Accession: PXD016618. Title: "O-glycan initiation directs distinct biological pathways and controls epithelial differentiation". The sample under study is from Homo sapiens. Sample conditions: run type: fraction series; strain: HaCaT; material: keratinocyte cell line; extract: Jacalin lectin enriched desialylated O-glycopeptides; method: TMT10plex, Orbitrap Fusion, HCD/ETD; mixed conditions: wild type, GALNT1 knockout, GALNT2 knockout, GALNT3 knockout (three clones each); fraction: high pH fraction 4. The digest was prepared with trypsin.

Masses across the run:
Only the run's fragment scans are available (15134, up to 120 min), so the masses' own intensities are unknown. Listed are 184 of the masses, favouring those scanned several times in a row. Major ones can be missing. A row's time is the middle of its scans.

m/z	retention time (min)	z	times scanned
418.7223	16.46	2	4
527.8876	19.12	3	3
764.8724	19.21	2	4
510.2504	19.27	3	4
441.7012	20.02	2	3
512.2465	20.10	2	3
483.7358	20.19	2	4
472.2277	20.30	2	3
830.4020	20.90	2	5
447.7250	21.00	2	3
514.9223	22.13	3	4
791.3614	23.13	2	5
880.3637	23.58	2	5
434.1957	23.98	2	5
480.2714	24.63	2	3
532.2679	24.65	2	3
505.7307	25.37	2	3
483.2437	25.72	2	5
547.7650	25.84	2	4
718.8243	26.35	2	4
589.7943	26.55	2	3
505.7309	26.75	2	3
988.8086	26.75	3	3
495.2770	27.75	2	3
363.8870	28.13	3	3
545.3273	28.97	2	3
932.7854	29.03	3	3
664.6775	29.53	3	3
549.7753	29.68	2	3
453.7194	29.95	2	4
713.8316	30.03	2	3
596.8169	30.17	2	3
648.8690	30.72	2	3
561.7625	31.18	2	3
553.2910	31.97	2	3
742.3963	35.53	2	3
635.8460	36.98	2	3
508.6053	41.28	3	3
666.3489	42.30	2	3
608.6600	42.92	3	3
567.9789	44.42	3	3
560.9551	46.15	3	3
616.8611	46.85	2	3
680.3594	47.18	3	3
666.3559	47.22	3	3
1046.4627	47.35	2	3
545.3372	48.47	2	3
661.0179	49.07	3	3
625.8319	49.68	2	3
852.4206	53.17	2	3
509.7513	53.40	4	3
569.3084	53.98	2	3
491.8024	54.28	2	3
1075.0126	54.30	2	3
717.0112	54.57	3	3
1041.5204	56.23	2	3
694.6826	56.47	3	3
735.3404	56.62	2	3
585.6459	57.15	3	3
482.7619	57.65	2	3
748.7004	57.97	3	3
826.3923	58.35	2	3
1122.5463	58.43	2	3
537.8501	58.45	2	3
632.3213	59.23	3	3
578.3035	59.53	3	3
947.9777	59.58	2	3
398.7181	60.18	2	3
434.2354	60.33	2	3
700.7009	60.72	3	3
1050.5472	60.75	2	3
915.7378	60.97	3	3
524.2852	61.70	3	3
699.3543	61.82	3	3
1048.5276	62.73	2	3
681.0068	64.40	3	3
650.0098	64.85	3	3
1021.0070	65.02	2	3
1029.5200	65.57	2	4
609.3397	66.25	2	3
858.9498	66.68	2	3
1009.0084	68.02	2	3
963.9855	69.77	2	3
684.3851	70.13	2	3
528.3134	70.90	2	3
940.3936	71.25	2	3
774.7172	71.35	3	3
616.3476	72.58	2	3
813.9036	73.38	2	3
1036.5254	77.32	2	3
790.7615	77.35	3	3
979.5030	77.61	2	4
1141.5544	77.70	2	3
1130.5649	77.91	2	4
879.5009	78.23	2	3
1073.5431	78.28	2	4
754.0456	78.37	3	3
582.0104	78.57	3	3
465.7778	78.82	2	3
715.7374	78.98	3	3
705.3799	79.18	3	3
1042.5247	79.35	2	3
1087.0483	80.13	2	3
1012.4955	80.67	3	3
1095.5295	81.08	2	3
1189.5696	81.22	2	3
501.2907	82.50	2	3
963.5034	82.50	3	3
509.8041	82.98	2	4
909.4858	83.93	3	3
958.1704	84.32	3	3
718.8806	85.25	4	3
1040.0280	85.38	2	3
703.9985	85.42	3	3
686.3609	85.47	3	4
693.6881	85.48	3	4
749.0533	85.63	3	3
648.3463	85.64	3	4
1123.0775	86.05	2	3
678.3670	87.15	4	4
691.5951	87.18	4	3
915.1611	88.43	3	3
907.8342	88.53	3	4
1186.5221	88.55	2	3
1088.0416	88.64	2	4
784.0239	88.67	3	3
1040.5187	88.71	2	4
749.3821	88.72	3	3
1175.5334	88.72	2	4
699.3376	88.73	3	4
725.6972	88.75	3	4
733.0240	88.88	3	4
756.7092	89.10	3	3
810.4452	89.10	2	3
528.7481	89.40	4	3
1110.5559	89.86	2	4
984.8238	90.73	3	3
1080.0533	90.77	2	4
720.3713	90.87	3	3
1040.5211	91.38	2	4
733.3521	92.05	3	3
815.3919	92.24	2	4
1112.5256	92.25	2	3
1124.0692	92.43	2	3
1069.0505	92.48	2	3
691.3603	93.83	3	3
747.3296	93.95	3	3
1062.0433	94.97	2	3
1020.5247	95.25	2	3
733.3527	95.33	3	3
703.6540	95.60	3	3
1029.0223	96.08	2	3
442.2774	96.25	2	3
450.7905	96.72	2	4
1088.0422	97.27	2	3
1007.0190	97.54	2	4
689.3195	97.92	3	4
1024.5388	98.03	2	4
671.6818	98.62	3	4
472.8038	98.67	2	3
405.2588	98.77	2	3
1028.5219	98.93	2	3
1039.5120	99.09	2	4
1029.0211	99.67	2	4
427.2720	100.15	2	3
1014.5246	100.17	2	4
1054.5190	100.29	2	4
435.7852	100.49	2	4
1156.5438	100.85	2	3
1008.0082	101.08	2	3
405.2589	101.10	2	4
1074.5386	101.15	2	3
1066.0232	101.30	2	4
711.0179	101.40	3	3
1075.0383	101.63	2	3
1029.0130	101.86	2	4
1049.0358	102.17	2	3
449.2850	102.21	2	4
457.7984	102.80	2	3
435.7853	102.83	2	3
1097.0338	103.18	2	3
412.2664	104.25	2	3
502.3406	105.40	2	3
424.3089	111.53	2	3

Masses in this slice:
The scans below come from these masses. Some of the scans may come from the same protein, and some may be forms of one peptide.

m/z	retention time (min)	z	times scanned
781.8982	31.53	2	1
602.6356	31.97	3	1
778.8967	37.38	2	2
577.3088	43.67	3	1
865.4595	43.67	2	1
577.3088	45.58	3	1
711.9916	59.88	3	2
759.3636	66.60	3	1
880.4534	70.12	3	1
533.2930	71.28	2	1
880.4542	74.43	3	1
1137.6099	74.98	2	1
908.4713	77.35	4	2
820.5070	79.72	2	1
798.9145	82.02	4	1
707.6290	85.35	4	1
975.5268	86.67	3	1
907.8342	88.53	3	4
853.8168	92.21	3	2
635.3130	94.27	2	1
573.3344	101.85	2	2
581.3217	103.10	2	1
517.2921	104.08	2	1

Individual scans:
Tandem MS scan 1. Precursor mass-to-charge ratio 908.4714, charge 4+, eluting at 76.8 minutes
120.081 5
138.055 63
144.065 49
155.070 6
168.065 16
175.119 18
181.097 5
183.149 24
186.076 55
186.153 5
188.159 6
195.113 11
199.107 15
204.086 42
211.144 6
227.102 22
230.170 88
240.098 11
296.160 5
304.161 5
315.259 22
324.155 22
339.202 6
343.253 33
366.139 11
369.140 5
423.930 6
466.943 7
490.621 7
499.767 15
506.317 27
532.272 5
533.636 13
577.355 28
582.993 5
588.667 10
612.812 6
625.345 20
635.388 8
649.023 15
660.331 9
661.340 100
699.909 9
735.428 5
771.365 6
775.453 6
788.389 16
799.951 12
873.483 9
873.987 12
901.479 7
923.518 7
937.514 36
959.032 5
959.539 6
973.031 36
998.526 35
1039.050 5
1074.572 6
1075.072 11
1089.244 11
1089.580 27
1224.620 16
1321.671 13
Marked peaks: 175.119 -> y1+; 304.161 -> y2+; 532.272 -> y4+; 660.331 -> y5+; 788.389 -> y6+; 901.479 -> y7+; 998.526 -> y8+; 499.767 -> y8++; 1224.620 -> y10+; 612.812 -> y10++; 1321.671 -> y11+; 661.340 -> y11++; 343.253 -> b1+; 506.317 -> b2+; 577.355 -> b3+; 775.453 -> b5+; 635.388 -> b7++; 423.930 -> b7+++; 699.909 -> b8++; 466.943 -> b8+++; 735.428 -> b9++; 490.621 -> b9+++; 799.951 -> b10++; 533.636 -> b10+++; 873.483 -> b11++; 937.514 -> b12++; 625.345 -> b12+++; 973.031 -> b13++; 649.023 -> b13+++; 771.365 -> y6-NH3+; 315.259 -> a1+; 138.055 -> HexNAc fragment oxonium; 144.065 -> HexNAc fragment oxonium; 168.065 -> HexNAc-2H2O oxonium; 186.076 -> HexNAc-H2O oxonium; 204.086 -> HexNAc oxonium; 366.139 -> HexHexNAc oxonium; 1089.244 -> Y0+++; 181.097 -> internal PT-H2O; 183.149 -> internal PI-CO; 195.113 -> internal PP; 199.107 -> internal PT; 211.144 -> internal PI; 227.102 -> internal PE; 324.155 -> internal PPE; 339.202 -> internal PIQ; 120.081 -> immonium F; 230.170 -> tag ion; 873.987 -> b11++ iso1; 1089.580 -> Y0+++ iso1
Top hit: (tmt)-LYAPT(O-HexNAc1Hex1)HK(tmt)EAEFQAPPEPIQQEVER
Probability: 90%
Also possible: none found
From: Golgi integral membrane protein 4 (GOLIM4, O00461)

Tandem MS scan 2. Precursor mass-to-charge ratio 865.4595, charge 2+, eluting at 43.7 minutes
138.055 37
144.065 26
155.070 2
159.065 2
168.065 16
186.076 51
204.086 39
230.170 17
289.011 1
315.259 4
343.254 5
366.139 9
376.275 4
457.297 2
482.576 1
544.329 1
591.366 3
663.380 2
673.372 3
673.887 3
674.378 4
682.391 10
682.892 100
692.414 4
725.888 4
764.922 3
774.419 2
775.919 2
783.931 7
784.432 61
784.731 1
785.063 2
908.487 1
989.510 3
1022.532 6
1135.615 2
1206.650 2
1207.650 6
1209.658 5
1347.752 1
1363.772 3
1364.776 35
Marked peaks: 376.275 -> y1+; 591.366 -> y3+; 692.414 -> y4+; 908.487 -> y6+; 1022.532 -> y7+; 343.254 -> b1+; 457.297 -> b2+; 544.329 -> b3+; 673.372 -> b4+; 774.419 -> b5+; 989.510 -> b7+; 315.259 -> a1+; 138.055 -> HexNAc fragment oxonium; 144.065 -> HexNAc fragment oxonium; 168.065 -> HexNAc-2H2O oxonium; 186.076 -> HexNAc-H2O oxonium; 204.086 -> HexNAc oxonium; 366.139 -> HexHexNAc oxonium; 682.892 -> Y0++; 784.432 -> Y1++; 1364.776 -> Y0+; 230.170 -> tag ion
Top hit: (tmt)-INSETNTK(tmt) and O-linked sugar of composition HexNAc1Hex1 (+365.132 Da), position not fixed by the fragments
Probability: 90%
Also possible: none found
From: Glycoprotein endo-alpha-1,2-mannosidase (MANEA, Q5SRI9)

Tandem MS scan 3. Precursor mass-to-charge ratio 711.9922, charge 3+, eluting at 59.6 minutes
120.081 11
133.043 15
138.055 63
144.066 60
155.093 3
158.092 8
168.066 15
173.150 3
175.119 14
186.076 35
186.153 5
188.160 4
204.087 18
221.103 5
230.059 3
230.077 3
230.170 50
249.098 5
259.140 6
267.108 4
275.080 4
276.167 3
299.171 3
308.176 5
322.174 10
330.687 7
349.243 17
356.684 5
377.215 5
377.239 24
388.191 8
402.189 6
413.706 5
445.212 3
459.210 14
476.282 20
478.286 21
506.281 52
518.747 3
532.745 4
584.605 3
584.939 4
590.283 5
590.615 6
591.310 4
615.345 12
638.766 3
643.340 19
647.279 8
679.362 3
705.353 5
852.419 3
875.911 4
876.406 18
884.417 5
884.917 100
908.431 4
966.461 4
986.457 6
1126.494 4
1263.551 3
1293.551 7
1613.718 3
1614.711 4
Marked peaks: 175.119 -> y1+; 276.167 -> y2+; 377.215 -> y3+; 476.282 -> y4+; 591.310 -> y5+; 705.353 -> y6+; 852.419 -> y7+; 966.461 -> y8+; 1126.494 -> y9+; 1263.551 -> y10+; 377.239 -> b1+; 506.281 -> b2+; 643.340 -> b3+; 322.174 -> b3++; 402.189 -> b4++; 459.210 -> b5++; 532.745 -> b6++; 1293.551 -> b8+; 647.279 -> b8++; 158.092 -> y1-NH3+; 259.140 -> y2-NH3+; 638.766 -> b8-NH3++; 349.243 -> a1+; 478.286 -> a2+; 615.345 -> a3+; 138.055 -> HexNAc fragment oxonium; 144.066 -> HexNAc fragment oxonium; 168.066 -> HexNAc-2H2O oxonium; 186.076 -> HexNAc-H2O oxonium; 204.087 -> HexNAc oxonium; 590.283 -> Y0+++; 884.917 -> Y0++; 986.457 -> Y1++; 230.077 -> internal ND; 249.098 -> internal EH-H2O; 267.108 -> internal EH; 275.080 -> internal C(cam)N; 120.081 -> immonium F; 133.043 -> immonium C(cam); 230.170 -> tag ion; 590.615 -> Y0+++ iso1
Top hit: (tmt)-FEHC(cam)NFNDVTTR + O-linked sugar of composition HexNAc1Hex1 (+365.132 Da) (site open)
Probability: 90%
Also possible: none found
From: CD59 glycoprotein (CD59, P13987)

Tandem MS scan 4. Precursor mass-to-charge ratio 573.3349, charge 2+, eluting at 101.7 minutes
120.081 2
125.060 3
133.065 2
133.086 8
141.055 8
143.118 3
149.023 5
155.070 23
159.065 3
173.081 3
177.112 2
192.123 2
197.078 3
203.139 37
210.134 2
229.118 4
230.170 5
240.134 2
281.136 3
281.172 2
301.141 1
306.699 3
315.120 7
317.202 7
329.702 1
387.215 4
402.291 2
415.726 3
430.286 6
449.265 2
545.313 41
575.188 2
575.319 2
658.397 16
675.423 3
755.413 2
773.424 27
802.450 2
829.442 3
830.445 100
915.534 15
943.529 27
Marked peaks: 203.139 -> y2+; 317.202 -> b1+; 430.286 -> b2+; 545.313 -> b3+; 658.397 -> b4+; 773.424 -> b5+; 830.445 -> b6+; 943.529 -> b7+; 755.413 -> b5-H2O+; 402.291 -> a2+; 802.450 -> a6+; 915.534 -> a7+; 229.118 -> internal LD; 230.170 -> tag ion
Top hit: (tmt)-SLDLDGIIA
Probability: 99%
Also possible: none found
From: Keratin, type II cytoskeletal 7 (KRT7, P08729) (or a close relative)

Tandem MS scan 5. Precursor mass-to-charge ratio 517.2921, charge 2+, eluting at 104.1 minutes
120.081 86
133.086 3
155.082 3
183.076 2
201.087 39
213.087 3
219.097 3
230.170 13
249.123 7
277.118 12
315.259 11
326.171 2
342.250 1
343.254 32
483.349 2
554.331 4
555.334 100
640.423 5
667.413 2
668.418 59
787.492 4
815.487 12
Marked peaks: 219.097 -> y2+; 343.254 -> b1+; 555.334 -> b3+; 668.418 -> b4+; 815.487 -> b5+; 201.087 -> y2-H2O+; 315.259 -> a1+; 640.423 -> a4+; 787.492 -> a5+; 213.087 -> internal PD; 249.123 -> internal FE-CO; 277.118 -> internal FE; 326.171 -> internal PDI; 120.081 -> immonium F; 230.170 -> tag ion
Top hit: (tmt)-LPDIFEA
Probability: 90%
Also possible: none found
From: Keratin, type II cytoskeletal 7 (KRT7, P08729) (or a close relative)

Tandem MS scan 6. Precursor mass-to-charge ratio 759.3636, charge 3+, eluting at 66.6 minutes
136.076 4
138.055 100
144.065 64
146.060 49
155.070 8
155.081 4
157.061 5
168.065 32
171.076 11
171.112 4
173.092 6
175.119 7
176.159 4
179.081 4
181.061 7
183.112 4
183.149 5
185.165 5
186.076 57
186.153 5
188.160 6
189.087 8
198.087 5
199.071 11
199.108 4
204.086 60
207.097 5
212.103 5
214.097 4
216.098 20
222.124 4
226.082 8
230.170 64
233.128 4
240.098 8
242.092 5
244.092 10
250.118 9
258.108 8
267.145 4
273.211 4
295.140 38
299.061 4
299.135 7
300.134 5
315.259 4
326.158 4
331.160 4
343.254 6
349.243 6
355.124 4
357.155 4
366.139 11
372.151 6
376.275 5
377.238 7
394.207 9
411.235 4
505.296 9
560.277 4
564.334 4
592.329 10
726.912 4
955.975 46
Marked peaks: 175.119 -> y1+; 560.277 -> y4+; 377.238 -> b1+; 505.296 -> b2+; 592.329 -> b3+; 349.243 -> a1+; 564.334 -> a3+; 138.055 -> HexNAc fragment oxonium; 144.065 -> HexNAc fragment oxonium; 168.065 -> HexNAc-2H2O oxonium; 186.076 -> HexNAc-H2O oxonium; 204.086 -> HexNAc oxonium; 366.139 -> HexHexNAc oxonium; 955.975 -> Y0++; 198.087 -> internal QS-H2O; 216.098 -> internal QS; 240.098 -> internal EQ-H2O; 258.108 -> internal EQ; 136.076 -> immonium Y; 230.170 -> tag ion
Top hit: (tmt)-FQS(O-HexNAc1Hex1)PYEEQLEQQR
Probability: 90%
Also possible: none found
From: Golgi integral membrane protein 4 (GOLIM4, O00461)

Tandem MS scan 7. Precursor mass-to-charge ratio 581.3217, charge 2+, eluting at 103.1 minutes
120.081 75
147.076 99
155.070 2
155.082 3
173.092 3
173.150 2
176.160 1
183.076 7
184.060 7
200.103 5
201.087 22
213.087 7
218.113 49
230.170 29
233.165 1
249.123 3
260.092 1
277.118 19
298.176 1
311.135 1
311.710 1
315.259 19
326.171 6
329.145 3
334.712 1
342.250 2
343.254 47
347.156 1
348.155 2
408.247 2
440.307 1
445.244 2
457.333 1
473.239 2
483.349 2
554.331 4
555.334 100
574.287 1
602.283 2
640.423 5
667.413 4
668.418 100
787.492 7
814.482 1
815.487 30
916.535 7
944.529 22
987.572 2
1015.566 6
Relative to scan 5, the neutral mass is about 128.06 Da heavier. Recurring here: that scan's b1+, b3+, b4+ and b5+. Shifted by that mass: that scan's y2+ to 347.156 (y3+ here).
Marked peaks: 147.076 -> y1+; 218.113 -> y2+; 347.156 -> y3+; 343.254 -> b1+; 440.307 -> b2+; 555.334 -> b3+; 668.418 -> b4+; 815.487 -> b5+; 944.529 -> b6+; 1015.566 -> b7+; 200.103 -> y2-H2O+; 201.087 -> y2-NH3+; 329.145 -> y3-H2O+; 315.259 -> a1+; 640.423 -> a4+; 787.492 -> a5+; 916.535 -> a6+; 987.572 -> a7+; 213.087 -> internal PD; 249.123 -> internal FE-CO; 277.118 -> internal FE; 326.171 -> internal PDI; 348.155 -> internal FEA; 473.239 -> internal PDIF; 602.283 -> internal PDIFE; 120.081 -> immonium F; 230.170 -> tag ion
Top hit: (tmt)-LPDIFEAQ
Probability: 99%
Also possible: none found
From: Keratin, type II cytoskeletal 7 (KRT7, P08729) (or a close relative)

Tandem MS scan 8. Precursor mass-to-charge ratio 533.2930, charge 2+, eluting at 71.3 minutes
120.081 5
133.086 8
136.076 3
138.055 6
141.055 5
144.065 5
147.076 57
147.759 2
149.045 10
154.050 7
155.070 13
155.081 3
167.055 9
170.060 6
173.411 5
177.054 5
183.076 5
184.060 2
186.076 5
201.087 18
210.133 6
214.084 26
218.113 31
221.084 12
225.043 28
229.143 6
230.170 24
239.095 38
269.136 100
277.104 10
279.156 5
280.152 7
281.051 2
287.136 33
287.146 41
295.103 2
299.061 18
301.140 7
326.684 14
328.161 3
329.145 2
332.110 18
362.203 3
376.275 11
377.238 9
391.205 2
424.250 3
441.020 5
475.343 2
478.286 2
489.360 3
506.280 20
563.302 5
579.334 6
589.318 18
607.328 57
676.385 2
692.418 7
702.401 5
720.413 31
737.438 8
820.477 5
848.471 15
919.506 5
Marked peaks: 147.076 -> y1+; 218.113 -> y2+; 377.238 -> b1+; 506.280 -> b2+; 607.328 -> b3+; 720.413 -> b4+; 848.471 -> b5+; 919.506 -> b6+; 201.087 -> y2-NH3+; 328.161 -> y3-H2O+; 329.145 -> y3-NH3+; 589.318 -> b3-H2O+; 702.401 -> b4-H2O+; 478.286 -> a2+; 579.334 -> a3+; 692.418 -> a4+; 820.477 -> a5+; 120.081 -> immonium F; 230.170 -> tag ion
Top hit: (tmt)-FETLQAQ
Probability: 99%
Also possible: none found
From: Keratin, type II cytoskeletal 7 (KRT7, P08729) (or a close relative)

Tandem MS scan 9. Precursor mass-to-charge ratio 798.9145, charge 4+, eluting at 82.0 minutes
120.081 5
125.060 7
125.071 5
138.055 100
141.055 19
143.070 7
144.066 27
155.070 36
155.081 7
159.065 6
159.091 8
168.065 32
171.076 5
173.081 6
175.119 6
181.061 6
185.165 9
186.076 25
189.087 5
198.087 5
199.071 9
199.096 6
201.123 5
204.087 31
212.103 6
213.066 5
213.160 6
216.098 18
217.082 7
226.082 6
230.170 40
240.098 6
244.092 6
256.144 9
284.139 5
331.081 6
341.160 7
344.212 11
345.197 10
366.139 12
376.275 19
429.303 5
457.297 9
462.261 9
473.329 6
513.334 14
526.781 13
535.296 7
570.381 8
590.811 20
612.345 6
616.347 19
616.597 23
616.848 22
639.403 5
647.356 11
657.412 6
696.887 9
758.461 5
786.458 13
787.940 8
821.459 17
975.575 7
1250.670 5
Marked peaks: 376.275 -> y1+; 513.334 -> y2+; 344.212 -> b1+; 457.297 -> b2+; 570.381 -> b3+; 657.412 -> b4+; 786.458 -> b5+; 462.261 -> b6++; 526.781 -> b7++; 590.811 -> b8++; 647.356 -> b9++; 696.887 -> b10++; 639.403 -> b4-H2O+; 787.940 -> b12-H2O++; 429.303 -> a2+; 758.461 -> a5+; 138.055 -> HexNAc fragment oxonium; 144.066 -> HexNAc fragment oxonium; 168.065 -> HexNAc-2H2O oxonium; 186.076 -> HexNAc-H2O oxonium; 204.087 -> HexNAc oxonium; 366.139 -> HexHexNAc oxonium; 616.347 -> Y0++++; 821.459 -> Y0+++; 185.165 -> internal LV-CO; 189.087 -> internal SE-CO; 199.071 -> internal SE-H2O; 201.123 -> internal LS; 213.160 -> internal LV; 217.082 -> internal SE; 230.170 -> tag ion; 616.597 -> Y0++++ iso1; 616.848 -> Y0++++ iso2
Top hit: (tmt)-NLLSEHEQLVVTLEDHK(tmt) with O-linked sugar of composition HexNAc2Hex2 (+730.264 Da) (unlocalised)
Probability: 90%
Also possible: none found
From: Golgi integral membrane protein 4 (GOLIM4, O00461)

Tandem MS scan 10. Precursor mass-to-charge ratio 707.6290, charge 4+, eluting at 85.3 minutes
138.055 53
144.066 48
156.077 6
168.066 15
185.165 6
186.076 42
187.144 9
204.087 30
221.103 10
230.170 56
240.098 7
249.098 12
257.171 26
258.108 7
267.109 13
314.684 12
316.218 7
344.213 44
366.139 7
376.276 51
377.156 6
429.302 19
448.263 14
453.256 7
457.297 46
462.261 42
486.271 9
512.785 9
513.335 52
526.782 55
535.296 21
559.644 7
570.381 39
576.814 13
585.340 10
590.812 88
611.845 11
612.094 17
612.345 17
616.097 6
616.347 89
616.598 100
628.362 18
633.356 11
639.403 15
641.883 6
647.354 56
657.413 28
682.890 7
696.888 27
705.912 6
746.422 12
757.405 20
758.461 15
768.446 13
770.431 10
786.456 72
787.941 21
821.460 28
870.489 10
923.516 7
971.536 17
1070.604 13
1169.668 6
Marked peaks: 376.276 -> y1+; 513.335 -> y2+; 257.171 -> y2++; 628.362 -> y3+; 314.684 -> y3++; 757.405 -> y4+; 870.489 -> y5+; 971.536 -> y6+; 486.271 -> y6++; 1070.604 -> y7+; 1169.668 -> y8+; 585.340 -> y8++; 641.883 -> y9++; 705.912 -> y10++; 770.431 -> y11++; 559.644 -> y12+++; 344.213 -> b1+; 457.297 -> b2+; 570.381 -> b3+; 657.413 -> b4+; 786.456 -> b5+; 923.516 -> b6+; 462.261 -> b6++; 526.782 -> b7++; 590.812 -> b8++; 647.354 -> b9++; 696.888 -> b10++; 746.422 -> b11++; 639.403 -> b4-H2O+; 768.446 -> b5-H2O+; 453.256 -> b6-H2O++; 787.941 -> b12-H2O++; 316.218 -> a1+; 429.302 -> a2+; 758.461 -> a5+; 138.055 -> HexNAc fragment oxonium; 144.066 -> HexNAc fragment oxonium; 168.066 -> HexNAc-2H2O oxonium; 186.076 -> HexNAc-H2O oxonium; 204.087 -> HexNAc oxonium; 366.139 -> HexHexNAc oxonium; 616.347 -> Y0++++; 821.460 -> Y0+++; 240.098 -> internal EQ-H2O; 249.098 -> internal EH-H2O; 258.108 -> internal EQ; 267.109 -> internal EH; 230.170 -> tag ion; 616.598 -> Y0++++ iso1
Top hit: (tmt)-NLLSEHEQLVVTLEDHK(tmt) with O-linked sugar of composition HexNAc1Hex1 (+365.132 Da); the site is not settled
Probability: 90%
Also possible: none found
From: Golgi integral membrane protein 4 (GOLIM4, O00461)

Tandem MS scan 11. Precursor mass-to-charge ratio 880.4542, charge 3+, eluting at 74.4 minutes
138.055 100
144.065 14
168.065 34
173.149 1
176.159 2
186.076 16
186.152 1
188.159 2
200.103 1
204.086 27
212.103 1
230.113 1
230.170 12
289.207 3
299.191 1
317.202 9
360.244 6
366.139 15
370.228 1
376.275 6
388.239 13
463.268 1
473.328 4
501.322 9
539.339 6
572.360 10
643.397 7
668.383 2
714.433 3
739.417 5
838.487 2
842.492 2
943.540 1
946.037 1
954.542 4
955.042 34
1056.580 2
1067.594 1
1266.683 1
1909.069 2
Marked peaks: 376.275 -> y1+; 539.339 -> y2+; 668.383 -> y3+; 739.417 -> y4+; 838.487 -> y5+; 1067.594 -> y7+; 1266.683 -> y9+; 317.202 -> b1+; 388.239 -> b2+; 501.322 -> b3+; 572.360 -> b4+; 643.397 -> b5+; 714.433 -> b6+; 842.492 -> b7+; 943.540 -> b8+; 370.228 -> b2-H2O+; 289.207 -> a1+; 360.244 -> a2+; 473.328 -> a3+; 138.055 -> HexNAc fragment oxonium; 144.065 -> HexNAc fragment oxonium; 168.065 -> HexNAc-2H2O oxonium; 186.076 -> HexNAc-H2O oxonium; 204.086 -> HexNAc oxonium; 366.139 -> HexHexNAc oxonium; 955.042 -> Y0++; 1056.580 -> Y1++; 1909.069 -> Y0+; 200.103 -> internal AQ; 212.103 -> internal QT-H2O; 230.113 -> internal QT; 230.170 -> tag ion
Top hit: (tmt)-SALAAAQTQVAEYK(tmt) + O-linked sugar of composition HexNAc2Hex2 (+730.264 Da) (site open)
Probability: 90%
Also possible: none found
From: Golgi integral membrane protein 4 (GOLIM4, O00461)

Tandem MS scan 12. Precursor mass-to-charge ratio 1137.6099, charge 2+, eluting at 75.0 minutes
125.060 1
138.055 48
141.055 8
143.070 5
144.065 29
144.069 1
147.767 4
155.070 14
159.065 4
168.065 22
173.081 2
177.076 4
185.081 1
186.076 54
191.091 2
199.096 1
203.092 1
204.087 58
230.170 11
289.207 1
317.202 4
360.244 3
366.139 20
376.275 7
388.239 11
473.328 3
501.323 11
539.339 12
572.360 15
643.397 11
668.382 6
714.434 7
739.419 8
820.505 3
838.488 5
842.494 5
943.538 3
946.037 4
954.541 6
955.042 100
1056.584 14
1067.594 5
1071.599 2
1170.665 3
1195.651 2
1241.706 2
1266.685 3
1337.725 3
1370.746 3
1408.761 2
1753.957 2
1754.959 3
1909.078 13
Marked peaks: 376.275 -> y1+; 539.339 -> y2+; 668.382 -> y3+; 739.419 -> y4+; 838.488 -> y5+; 1067.594 -> y7+; 1195.651 -> y8+; 1266.685 -> y9+; 1337.725 -> y10+; 1408.761 -> y11+; 317.202 -> b1+; 388.239 -> b2+; 501.323 -> b3+; 572.360 -> b4+; 643.397 -> b5+; 714.434 -> b6+; 842.494 -> b7+; 943.538 -> b8+; 1071.599 -> b9+; 1170.665 -> b10+; 1241.706 -> b11+; 1370.746 -> b12+; 289.207 -> a1+; 360.244 -> a2+; 473.328 -> a3+; 138.055 -> HexNAc fragment oxonium; 144.065 -> HexNAc fragment oxonium; 168.065 -> HexNAc-2H2O oxonium; 186.076 -> HexNAc-H2O oxonium; 204.087 -> HexNAc oxonium; 366.139 -> HexHexNAc oxonium; 955.042 -> Y0++; 1056.584 -> Y1++; 1909.078 -> Y0+; 230.170 -> tag ion
Top hit: (tmt)-SALAAAQTQVAEYK(tmt) and O-linked sugar of composition HexNAc1Hex1 (+365.132 Da), position not fixed by the fragments
Probability: 90%
Also possible: none found
From: Golgi integral membrane protein 4 (GOLIM4, O00461)

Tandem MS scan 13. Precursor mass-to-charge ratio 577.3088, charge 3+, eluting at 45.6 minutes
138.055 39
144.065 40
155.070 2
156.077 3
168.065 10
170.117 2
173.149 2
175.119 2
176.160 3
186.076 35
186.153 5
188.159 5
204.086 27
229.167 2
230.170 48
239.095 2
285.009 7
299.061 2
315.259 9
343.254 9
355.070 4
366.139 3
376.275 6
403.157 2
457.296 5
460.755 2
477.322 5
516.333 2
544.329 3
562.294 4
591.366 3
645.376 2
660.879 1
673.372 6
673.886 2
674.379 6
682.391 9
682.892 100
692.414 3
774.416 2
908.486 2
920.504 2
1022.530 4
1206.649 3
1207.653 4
Marked peaks: 376.275 -> y1+; 477.322 -> y2+; 591.366 -> y3+; 692.414 -> y4+; 908.486 -> y6+; 1022.530 -> y7+; 343.254 -> b1+; 457.296 -> b2+; 544.329 -> b3+; 673.372 -> b4+; 774.416 -> b5+; 315.259 -> a1+; 516.333 -> a3+; 645.376 -> a4+; 138.055 -> HexNAc fragment oxonium; 144.065 -> HexNAc fragment oxonium; 168.065 -> HexNAc-2H2O oxonium; 186.076 -> HexNAc-H2O oxonium; 204.086 -> HexNAc oxonium; 366.139 -> HexHexNAc oxonium; 682.892 -> Y0++; 230.170 -> tag ion
Top hit: (tmt)-INSETNTK(tmt) and O-linked sugar of composition HexNAc1Hex1 (+365.132 Da), position not fixed by the fragments
Probability: 90%
Also possible: none found
From: Glycoprotein endo-alpha-1,2-mannosidase (MANEA, Q5SRI9)

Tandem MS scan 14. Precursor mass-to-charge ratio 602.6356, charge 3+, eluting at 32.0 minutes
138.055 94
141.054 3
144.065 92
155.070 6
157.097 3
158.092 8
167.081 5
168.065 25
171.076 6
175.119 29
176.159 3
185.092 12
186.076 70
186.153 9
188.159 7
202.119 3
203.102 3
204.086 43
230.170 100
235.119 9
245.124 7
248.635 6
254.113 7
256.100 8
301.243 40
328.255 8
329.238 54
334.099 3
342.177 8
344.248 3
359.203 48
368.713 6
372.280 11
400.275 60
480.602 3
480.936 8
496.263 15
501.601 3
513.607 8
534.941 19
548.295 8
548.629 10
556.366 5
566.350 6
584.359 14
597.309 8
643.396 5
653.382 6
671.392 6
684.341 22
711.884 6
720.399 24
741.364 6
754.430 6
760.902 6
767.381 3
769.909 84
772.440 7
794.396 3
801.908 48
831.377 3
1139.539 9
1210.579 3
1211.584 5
Marked peaks: 175.119 -> y1+; 359.203 -> y3+; 496.263 -> y4+; 248.635 -> y4++; 597.309 -> y5+; 684.341 -> y6+; 831.377 -> y7+; 329.238 -> b1+; 400.275 -> b2+; 584.359 -> b4+; 671.392 -> b5+; 772.440 -> b6+; 158.092 -> y1-NH3+; 245.124 -> y2-NH3+; 342.177 -> y3-NH3+; 767.381 -> y7-CH4SO+; 1139.539 -> y11-CH4SO+; 1210.579 -> y12-CH4SO+; 566.350 -> b4-H2O+; 653.382 -> b5-H2O+; 754.430 -> b6-H2O+; 301.243 -> a1+; 372.280 -> a2+; 556.366 -> a4+; 643.396 -> a5+; 138.055 -> HexNAc fragment oxonium; 144.065 -> HexNAc fragment oxonium; 168.065 -> HexNAc-2H2O oxonium; 186.076 -> HexNAc-H2O oxonium; 204.086 -> HexNAc oxonium; 534.941 -> Y0+++; 801.908 -> Y0++; 157.097 -> internal PS-CO; 167.081 -> internal PS-H2O; 185.092 -> internal PS; 235.119 -> internal HP; 230.170 -> tag ion
Top hit: (tmt)-VAPSSTM(ox)STHPSR with O-linked sugar of composition HexNAc1 (+203.079 Da) (unlocalised)
Probability: 90%
Also possible: none found
From: Matrix-remodeling-associated protein 5 (MXRA5, Q9NR99)

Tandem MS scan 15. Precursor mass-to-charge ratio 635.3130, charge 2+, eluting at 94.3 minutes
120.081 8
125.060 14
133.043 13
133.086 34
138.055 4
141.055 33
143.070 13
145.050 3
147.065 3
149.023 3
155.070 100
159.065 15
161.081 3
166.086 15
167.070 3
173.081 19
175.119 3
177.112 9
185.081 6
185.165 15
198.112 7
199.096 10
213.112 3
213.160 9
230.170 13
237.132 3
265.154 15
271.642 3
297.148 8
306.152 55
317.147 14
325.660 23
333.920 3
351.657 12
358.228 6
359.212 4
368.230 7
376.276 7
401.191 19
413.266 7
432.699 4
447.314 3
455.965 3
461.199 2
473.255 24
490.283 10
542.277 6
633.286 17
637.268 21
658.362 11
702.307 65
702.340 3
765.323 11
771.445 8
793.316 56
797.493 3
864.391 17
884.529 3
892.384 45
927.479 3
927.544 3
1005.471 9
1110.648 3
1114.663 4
Marked peaks: 166.086 -> y1+; 265.154 -> y2+; 358.228 -> b2+; 473.255 -> b3+; 633.286 -> b4+; 793.316 -> b5+; 892.384 -> b6+; 1005.471 -> b7+; 765.323 -> a5+; 864.391 -> a6+; 120.081 -> immonium F; 133.043 -> immonium C(cam); 230.170 -> tag ion
Top hit: (tmt)-GADC(cam)C(cam)VLVF
Probability: 99%
Also possible: none found
From: Ras-related protein Rab-7a (RAB7A, P51149)

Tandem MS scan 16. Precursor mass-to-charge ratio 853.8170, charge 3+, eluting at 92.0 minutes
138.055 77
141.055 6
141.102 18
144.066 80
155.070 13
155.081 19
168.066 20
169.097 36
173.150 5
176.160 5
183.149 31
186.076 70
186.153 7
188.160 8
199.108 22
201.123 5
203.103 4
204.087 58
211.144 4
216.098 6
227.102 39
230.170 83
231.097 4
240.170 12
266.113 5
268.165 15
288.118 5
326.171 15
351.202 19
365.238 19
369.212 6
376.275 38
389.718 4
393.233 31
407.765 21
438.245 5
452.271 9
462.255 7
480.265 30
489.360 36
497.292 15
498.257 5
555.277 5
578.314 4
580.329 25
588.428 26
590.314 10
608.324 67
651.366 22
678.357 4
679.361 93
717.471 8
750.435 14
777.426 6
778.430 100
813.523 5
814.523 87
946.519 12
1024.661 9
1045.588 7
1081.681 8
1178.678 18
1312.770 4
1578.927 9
Marked peaks: 376.275 -> y1+; 489.360 -> y2+; 588.428 -> y3+; 717.471 -> y4+; 814.523 -> y5+; 407.765 -> y5++; 1024.661 -> y7+; 1081.681 -> y8+; 1578.927 -> y13+; 393.233 -> b1+; 480.265 -> b2+; 608.324 -> b3+; 679.361 -> b4+; 778.430 -> b5+; 946.519 -> b7+; 1045.588 -> b8+; 462.255 -> b2-H2O+; 590.314 -> b3-H2O+; 365.238 -> a1+; 452.271 -> a2+; 580.329 -> a3+; 651.366 -> a4+; 750.435 -> a5+; 138.055 -> HexNAc fragment oxonium; 144.066 -> HexNAc fragment oxonium; 168.066 -> HexNAc-2H2O oxonium; 186.076 -> HexNAc-H2O oxonium; 204.087 -> HexNAc oxonium; 1178.678 -> Y0++; 141.102 -> internal PA-CO; 155.081 -> internal GP; 169.097 -> internal PA; 183.149 -> internal PI-CO; 199.108 -> internal PE-CO; 201.123 -> internal VT; 203.103 -> internal TE-CO; 211.144 -> internal PI; 216.098 -> internal SQ; 227.102 -> internal PE; 231.097 -> internal TE; 268.165 -> internal AVP; 288.118 -> internal TEG; 326.171 -> internal PEV; 369.212 -> internal PAVT; 498.257 -> internal PAVTE; 555.277 -> internal PAVTEG; 230.170 -> tag ion
Top hit: (tmt)-YSQAVPAVTEGPIPEVLK(tmt) + O-linked sugar of composition HexNAc1 (+203.079 Da) (site open)
Probability: 90%
Also possible: none found
From: Cathepsin D (CTSD, P07339)

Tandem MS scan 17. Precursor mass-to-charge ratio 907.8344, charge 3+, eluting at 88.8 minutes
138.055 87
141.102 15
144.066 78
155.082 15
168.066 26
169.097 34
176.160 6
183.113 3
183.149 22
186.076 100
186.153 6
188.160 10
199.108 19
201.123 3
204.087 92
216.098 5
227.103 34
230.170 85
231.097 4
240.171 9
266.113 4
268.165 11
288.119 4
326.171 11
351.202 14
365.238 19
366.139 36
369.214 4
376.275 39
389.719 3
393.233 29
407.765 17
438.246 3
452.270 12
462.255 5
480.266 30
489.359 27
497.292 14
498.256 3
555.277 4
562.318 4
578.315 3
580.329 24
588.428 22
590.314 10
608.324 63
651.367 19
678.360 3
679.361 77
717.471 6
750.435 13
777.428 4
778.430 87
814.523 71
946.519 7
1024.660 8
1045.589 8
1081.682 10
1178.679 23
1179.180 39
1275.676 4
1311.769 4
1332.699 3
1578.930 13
Marked peaks: 376.275 -> y1+; 489.359 -> y2+; 588.428 -> y3+; 717.471 -> y4+; 814.523 -> y5+; 407.765 -> y5++; 1024.660 -> y7+; 1081.682 -> y8+; 1311.769 -> y10+; 1578.930 -> y13+; 393.233 -> b1+; 480.266 -> b2+; 608.324 -> b3+; 679.361 -> b4+; 778.430 -> b5+; 946.519 -> b7+; 1045.589 -> b8+; 1275.676 -> b10+; 1332.699 -> b11+; 462.255 -> b2-H2O+; 590.314 -> b3-H2O+; 365.238 -> a1+; 452.270 -> a2+; 580.329 -> a3+; 651.367 -> a4+; 750.435 -> a5+; 138.055 -> HexNAc fragment oxonium; 144.066 -> HexNAc fragment oxonium; 168.066 -> HexNAc-2H2O oxonium; 186.076 -> HexNAc-H2O oxonium; 204.087 -> HexNAc oxonium; 366.139 -> HexHexNAc oxonium; 1178.679 -> Y0++; 141.102 -> internal PA-CO; 155.082 -> internal GP; 169.097 -> internal PA; 183.113 -> internal VT-H2O; 199.108 -> internal PE-CO; 201.123 -> internal VT; 216.098 -> internal SQ; 227.103 -> internal PE; 231.097 -> internal TE; 268.165 -> internal AVP; 288.119 -> internal TEG; 326.171 -> internal PEV; 369.214 -> internal PAVT; 498.256 -> internal PAVTE; 555.277 -> internal PAVTEG; 230.170 -> tag ion; 1179.180 -> Y0++ iso1
Top hit: (tmt)-YSQAVPAVTEGPIPEVLK(tmt) plus O-linked sugar of composition HexNAc1Hex1 (+365.132 Da), site not determined
Probability: 90%
Also possible: none found
From: Cathepsin D (CTSD, P07339)

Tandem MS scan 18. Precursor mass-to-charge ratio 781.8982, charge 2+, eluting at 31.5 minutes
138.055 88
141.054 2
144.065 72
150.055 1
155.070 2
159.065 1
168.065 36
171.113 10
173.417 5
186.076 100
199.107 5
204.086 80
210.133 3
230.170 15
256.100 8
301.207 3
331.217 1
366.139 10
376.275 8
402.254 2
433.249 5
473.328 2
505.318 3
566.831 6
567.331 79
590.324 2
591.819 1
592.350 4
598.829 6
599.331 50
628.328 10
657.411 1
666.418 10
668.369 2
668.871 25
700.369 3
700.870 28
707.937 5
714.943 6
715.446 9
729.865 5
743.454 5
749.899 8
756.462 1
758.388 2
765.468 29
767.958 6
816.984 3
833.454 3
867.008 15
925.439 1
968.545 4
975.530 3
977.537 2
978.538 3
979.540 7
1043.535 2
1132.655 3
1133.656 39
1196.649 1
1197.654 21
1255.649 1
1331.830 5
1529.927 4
Marked peaks: 376.275 -> y1+; 505.318 -> y2+; 592.350 -> y3+; 301.207 -> b1+; 402.254 -> b2+; 833.454 -> y6-CH4SO+; 758.388 -> b6-CH4SO+; 138.055 -> HexNAc fragment oxonium; 144.065 -> HexNAc fragment oxonium; 168.065 -> HexNAc-2H2O oxonium; 186.076 -> HexNAc-H2O oxonium; 204.086 -> HexNAc oxonium; 366.139 -> HexHexNAc oxonium; 599.331 -> Y0++; 700.870 -> Y1++; 1197.654 -> Y0+; 749.899 -> precursor-CH4SO++; 230.170 -> tag ion
Top hit: (tmt)-ATGM(ox)SEK(tmt), carrying O-linked sugar of composition HexNAc1Hex1 (+365.132 Da) at an undetermined site
Probability: 90%
Also possible: none found
From: Low-density lipoprotein receptor-related protein 4 (LRP4, O75096)

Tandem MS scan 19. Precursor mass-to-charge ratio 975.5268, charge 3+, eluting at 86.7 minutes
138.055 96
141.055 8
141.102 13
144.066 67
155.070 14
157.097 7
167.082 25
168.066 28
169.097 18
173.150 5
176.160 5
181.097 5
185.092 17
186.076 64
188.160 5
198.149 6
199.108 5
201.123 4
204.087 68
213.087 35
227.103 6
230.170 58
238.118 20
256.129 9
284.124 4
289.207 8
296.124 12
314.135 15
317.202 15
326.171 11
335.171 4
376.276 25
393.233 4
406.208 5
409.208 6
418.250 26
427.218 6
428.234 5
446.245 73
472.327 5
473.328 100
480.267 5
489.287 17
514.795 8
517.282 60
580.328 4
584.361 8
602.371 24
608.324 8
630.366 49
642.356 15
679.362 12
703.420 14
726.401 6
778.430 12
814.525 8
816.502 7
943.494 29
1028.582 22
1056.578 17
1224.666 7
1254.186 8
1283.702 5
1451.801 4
Marked peaks: none made
Top hit: no peptide assigned

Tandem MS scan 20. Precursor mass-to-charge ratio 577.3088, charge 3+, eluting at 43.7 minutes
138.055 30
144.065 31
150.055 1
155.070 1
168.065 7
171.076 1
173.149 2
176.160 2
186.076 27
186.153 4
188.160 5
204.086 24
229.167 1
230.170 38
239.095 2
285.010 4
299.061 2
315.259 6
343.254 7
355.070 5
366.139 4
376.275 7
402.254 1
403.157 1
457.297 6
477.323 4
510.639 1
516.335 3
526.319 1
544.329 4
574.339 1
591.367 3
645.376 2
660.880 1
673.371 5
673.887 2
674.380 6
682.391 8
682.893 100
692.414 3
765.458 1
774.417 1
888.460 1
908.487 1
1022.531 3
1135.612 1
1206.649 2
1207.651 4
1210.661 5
Marked peaks: 376.275 -> y1+; 477.323 -> y2+; 591.367 -> y3+; 692.414 -> y4+; 908.487 -> y6+; 1022.531 -> y7+; 343.254 -> b1+; 457.297 -> b2+; 544.329 -> b3+; 673.371 -> b4+; 774.417 -> b5+; 888.460 -> b6+; 574.339 -> y3-NH3+; 526.319 -> b3-H2O+; 315.259 -> a1+; 516.335 -> a3+; 645.376 -> a4+; 138.055 -> HexNAc fragment oxonium; 144.065 -> HexNAc fragment oxonium; 168.065 -> HexNAc-2H2O oxonium; 186.076 -> HexNAc-H2O oxonium; 204.086 -> HexNAc oxonium; 366.139 -> HexHexNAc oxonium; 682.893 -> Y0++; 230.170 -> tag ion
Top hit: (tmt)-INSETNTK(tmt) plus O-linked sugar of composition HexNAc1Hex1 (+365.132 Da), site not determined
Probability: 90%
Also possible: none found
From: Glycoprotein endo-alpha-1,2-mannosidase (MANEA, Q5SRI9)

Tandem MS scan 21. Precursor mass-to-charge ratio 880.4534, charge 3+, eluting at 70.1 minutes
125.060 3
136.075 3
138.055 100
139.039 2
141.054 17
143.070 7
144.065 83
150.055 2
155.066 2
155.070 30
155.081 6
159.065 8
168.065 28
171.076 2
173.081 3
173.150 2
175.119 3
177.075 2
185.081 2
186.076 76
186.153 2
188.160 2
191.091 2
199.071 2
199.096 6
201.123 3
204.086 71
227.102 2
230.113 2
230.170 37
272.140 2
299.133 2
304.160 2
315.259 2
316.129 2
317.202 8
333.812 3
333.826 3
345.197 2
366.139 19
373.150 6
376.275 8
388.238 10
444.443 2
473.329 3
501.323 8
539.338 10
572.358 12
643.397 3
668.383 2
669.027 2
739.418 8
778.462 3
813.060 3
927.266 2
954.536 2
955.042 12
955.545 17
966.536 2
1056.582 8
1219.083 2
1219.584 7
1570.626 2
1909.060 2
Marked peaks: 376.275 -> y1+; 539.338 -> y2+; 668.383 -> y3+; 739.418 -> y4+; 966.536 -> y6+; 317.202 -> b1+; 388.238 -> b2+; 501.323 -> b3+; 572.358 -> b4+; 643.397 -> b5+; 473.329 -> a3+; 138.055 -> HexNAc fragment oxonium; 144.065 -> HexNAc fragment oxonium; 168.065 -> HexNAc-2H2O oxonium; 186.076 -> HexNAc-H2O oxonium; 204.086 -> HexNAc oxonium; 366.139 -> HexHexNAc oxonium; 955.042 -> Y0++; 1056.582 -> Y1++; 1909.060 -> Y0+; 230.113 -> internal QT; 136.075 -> immonium Y; 230.170 -> tag ion; 955.545 -> Y0++ iso1
Top hit: (tmt)-SALAAAQTQVAEYK(tmt) with O-linked sugar of composition HexNAc2Hex2 (+730.264 Da) (unlocalised)
Probability: 90%
Also possible: none found
From: Golgi integral membrane protein 4 (GOLIM4, O00461)

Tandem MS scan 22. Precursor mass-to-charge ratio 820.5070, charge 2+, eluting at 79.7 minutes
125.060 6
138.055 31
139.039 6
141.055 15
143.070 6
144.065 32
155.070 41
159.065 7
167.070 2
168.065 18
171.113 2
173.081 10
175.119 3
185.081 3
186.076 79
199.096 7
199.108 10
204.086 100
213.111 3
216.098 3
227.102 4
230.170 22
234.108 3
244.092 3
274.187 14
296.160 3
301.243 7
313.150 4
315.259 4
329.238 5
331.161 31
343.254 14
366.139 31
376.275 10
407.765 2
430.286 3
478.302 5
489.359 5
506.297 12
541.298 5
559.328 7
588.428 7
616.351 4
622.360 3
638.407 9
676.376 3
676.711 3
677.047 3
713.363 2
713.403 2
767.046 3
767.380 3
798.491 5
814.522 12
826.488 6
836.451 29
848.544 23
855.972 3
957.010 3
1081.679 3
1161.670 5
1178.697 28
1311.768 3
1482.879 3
Marked peaks: 376.275 -> y1+; 489.359 -> y2+; 588.428 -> y3+; 814.522 -> y5+; 407.765 -> y5++; 1081.679 -> y8+; 1311.768 -> y10+; 329.238 -> b1+; 430.286 -> b2+; 559.328 -> b3+; 616.351 -> b4+; 713.403 -> b5+; 826.488 -> b6+; 301.243 -> a1+; 798.491 -> a6+; 230.170 -> tag ion
Top hit: (tmt)-VTEGPIPEVLK(tmt)
Probability: 90%
Also possible: none found
From: Cathepsin D (CTSD, P07339)

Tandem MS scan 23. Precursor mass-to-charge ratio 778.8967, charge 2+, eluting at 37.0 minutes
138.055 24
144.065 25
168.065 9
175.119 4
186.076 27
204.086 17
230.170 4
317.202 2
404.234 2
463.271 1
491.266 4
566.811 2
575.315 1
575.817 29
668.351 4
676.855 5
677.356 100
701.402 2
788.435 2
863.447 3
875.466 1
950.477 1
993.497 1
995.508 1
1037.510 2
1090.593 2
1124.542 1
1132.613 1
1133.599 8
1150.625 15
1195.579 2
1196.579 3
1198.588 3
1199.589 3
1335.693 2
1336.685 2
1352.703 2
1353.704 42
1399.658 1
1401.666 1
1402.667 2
Marked peaks: 175.119 -> y1+; 317.202 -> b1+; 404.234 -> b2+; 491.266 -> b3+; 701.402 -> b5+; 788.435 -> b6+; 875.466 -> b7+; 463.271 -> a3+; 138.055 -> HexNAc fragment oxonium; 144.065 -> HexNAc fragment oxonium; 168.065 -> HexNAc-2H2O oxonium; 186.076 -> HexNAc-H2O oxonium; 204.086 -> HexNAc oxonium; 575.817 -> Y0++; 677.356 -> Y1++; 1150.625 -> Y0+; 1353.704 -> Y1+; 230.170 -> tag ion
Top hit: (tmt)-SSSPLSSTR, carrying O-linked sugar of composition HexNAc2 (+406.159 Da) at an undetermined site
Probability: 90%
Also possible: none found
From: Endonuclease domain-containing 1 protein (ENDOD1, O94919)

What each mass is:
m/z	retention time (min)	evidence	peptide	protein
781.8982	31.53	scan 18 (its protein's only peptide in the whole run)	(tmt)-ATGM(ox)SEK(tmt), carrying O-linked sugar of composition HexNAc1Hex1 (+365.132 Da) at an undetermined site	LRP4 (rests on one peptide)
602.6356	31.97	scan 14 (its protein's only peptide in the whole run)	(tmt)-VAPSSTM(ox)STHPSR with O-linked sugar of composition HexNAc1 (+203.079 Da) (unlocalised)	MXRA5 (rests on one peptide)
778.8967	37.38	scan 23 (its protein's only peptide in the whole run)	(tmt)-SSSPLSSTR + O-linked sugar of composition HexNAc2 (+406.159 Da) (site open)	ENDOD1 (rests on one peptide)
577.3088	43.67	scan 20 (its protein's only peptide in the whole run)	(tmt)-INSETNTK(tmt) + O-linked sugar of composition HexNAc1Hex1 (+365.132 Da) (site open)	MANEA (rests on one peptide)
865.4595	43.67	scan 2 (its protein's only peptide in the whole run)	(tmt)-INSETNTK(tmt) with O-linked sugar of composition HexNAc1Hex1 (+365.132 Da) (unlocalised)	MANEA (rests on one peptide)
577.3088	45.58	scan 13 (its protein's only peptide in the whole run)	(tmt)-INSETNTK(tmt) with O-linked sugar of composition HexNAc1Hex1 (+365.132 Da); the site is not settled	MANEA (rests on one peptide)
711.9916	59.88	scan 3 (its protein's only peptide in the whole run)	(tmt)-FEHC(cam)NFNDVTTR and O-linked sugar of composition HexNAc1Hex1 (+365.132 Da), position not fixed by the fragments	CD59 (rests on one peptide)
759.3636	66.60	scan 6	(tmt)-FQS(O-HexNAc1Hex1)PYEEQLEQQR	GOLIM4
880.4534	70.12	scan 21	(tmt)-SALAAAQTQVAEYK(tmt) plus O-linked sugar of composition HexNAc2Hex2 (+730.264 Da), site not determined	GOLIM4
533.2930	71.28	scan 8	(tmt)-FETLQAQ	KRT7 (or a close relative)
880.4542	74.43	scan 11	(tmt)-SALAAAQTQVAEYK(tmt) + O-linked sugar of composition HexNAc2Hex2 (+730.264 Da) (site open)	GOLIM4
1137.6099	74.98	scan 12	(tmt)-SALAAAQTQVAEYK(tmt) plus O-linked sugar of composition HexNAc1Hex1 (+365.132 Da), site not determined	GOLIM4
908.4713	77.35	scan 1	(tmt)-LYAPT(O-HexNAc1Hex1)HK(tmt)EAEFQAPPEPIQQEVER	GOLIM4
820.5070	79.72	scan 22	(tmt)-VTEGPIPEVLK(tmt)	CTSD
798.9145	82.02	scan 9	(tmt)-NLLSEHEQLVVTLEDHK(tmt) plus O-linked sugar of composition HexNAc2Hex2 (+730.264 Da), site not determined	GOLIM4
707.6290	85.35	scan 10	(tmt)-NLLSEHEQLVVTLEDHK(tmt) with O-linked sugar of composition HexNAc1Hex1 (+365.132 Da); the site is not settled	GOLIM4
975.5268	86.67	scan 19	not assigned	-
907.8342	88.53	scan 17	(tmt)-YSQAVPAVTEGPIPEVLK(tmt) plus O-linked sugar of composition HexNAc1Hex1 (+365.132 Da), site not determined	CTSD
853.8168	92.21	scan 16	(tmt)-YSQAVPAVTEGPIPEVLK(tmt) with O-linked sugar of composition HexNAc1 (+203.079 Da) (unlocalised)	CTSD
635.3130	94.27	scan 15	(tmt)-GADC(cam)C(cam)VLVF	RAB7A
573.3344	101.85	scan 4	(tmt)-SLDLDGIIA	KRT7 (or a close relative)
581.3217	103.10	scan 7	(tmt)-LPDIFEAQ	KRT7 (or a close relative)
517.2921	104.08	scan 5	(tmt)-LPDIFEA	KRT7 (or a close relative)

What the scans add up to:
- Scans 1, 6, 9, 10, 11, 12 and 21: 4 peptides of Golgi integral membrane protein 4 (GOLIM4, O00461). These scans cover residues 205-235, 304-327 and 403-415 of its 696 residues.
- Scans 4, 5, 7 and 8: 4 peptides of Keratin, type II cytoskeletal 7 (KRT7, P08729). These scans cover residues 137-144, 254-262 and 287-293 of its 469 residues.
- Scans 16, 17 and 22: 2 peptides of Cathepsin D (CTSD, P07339). These scans cover residues 55-72 of its 412 residues.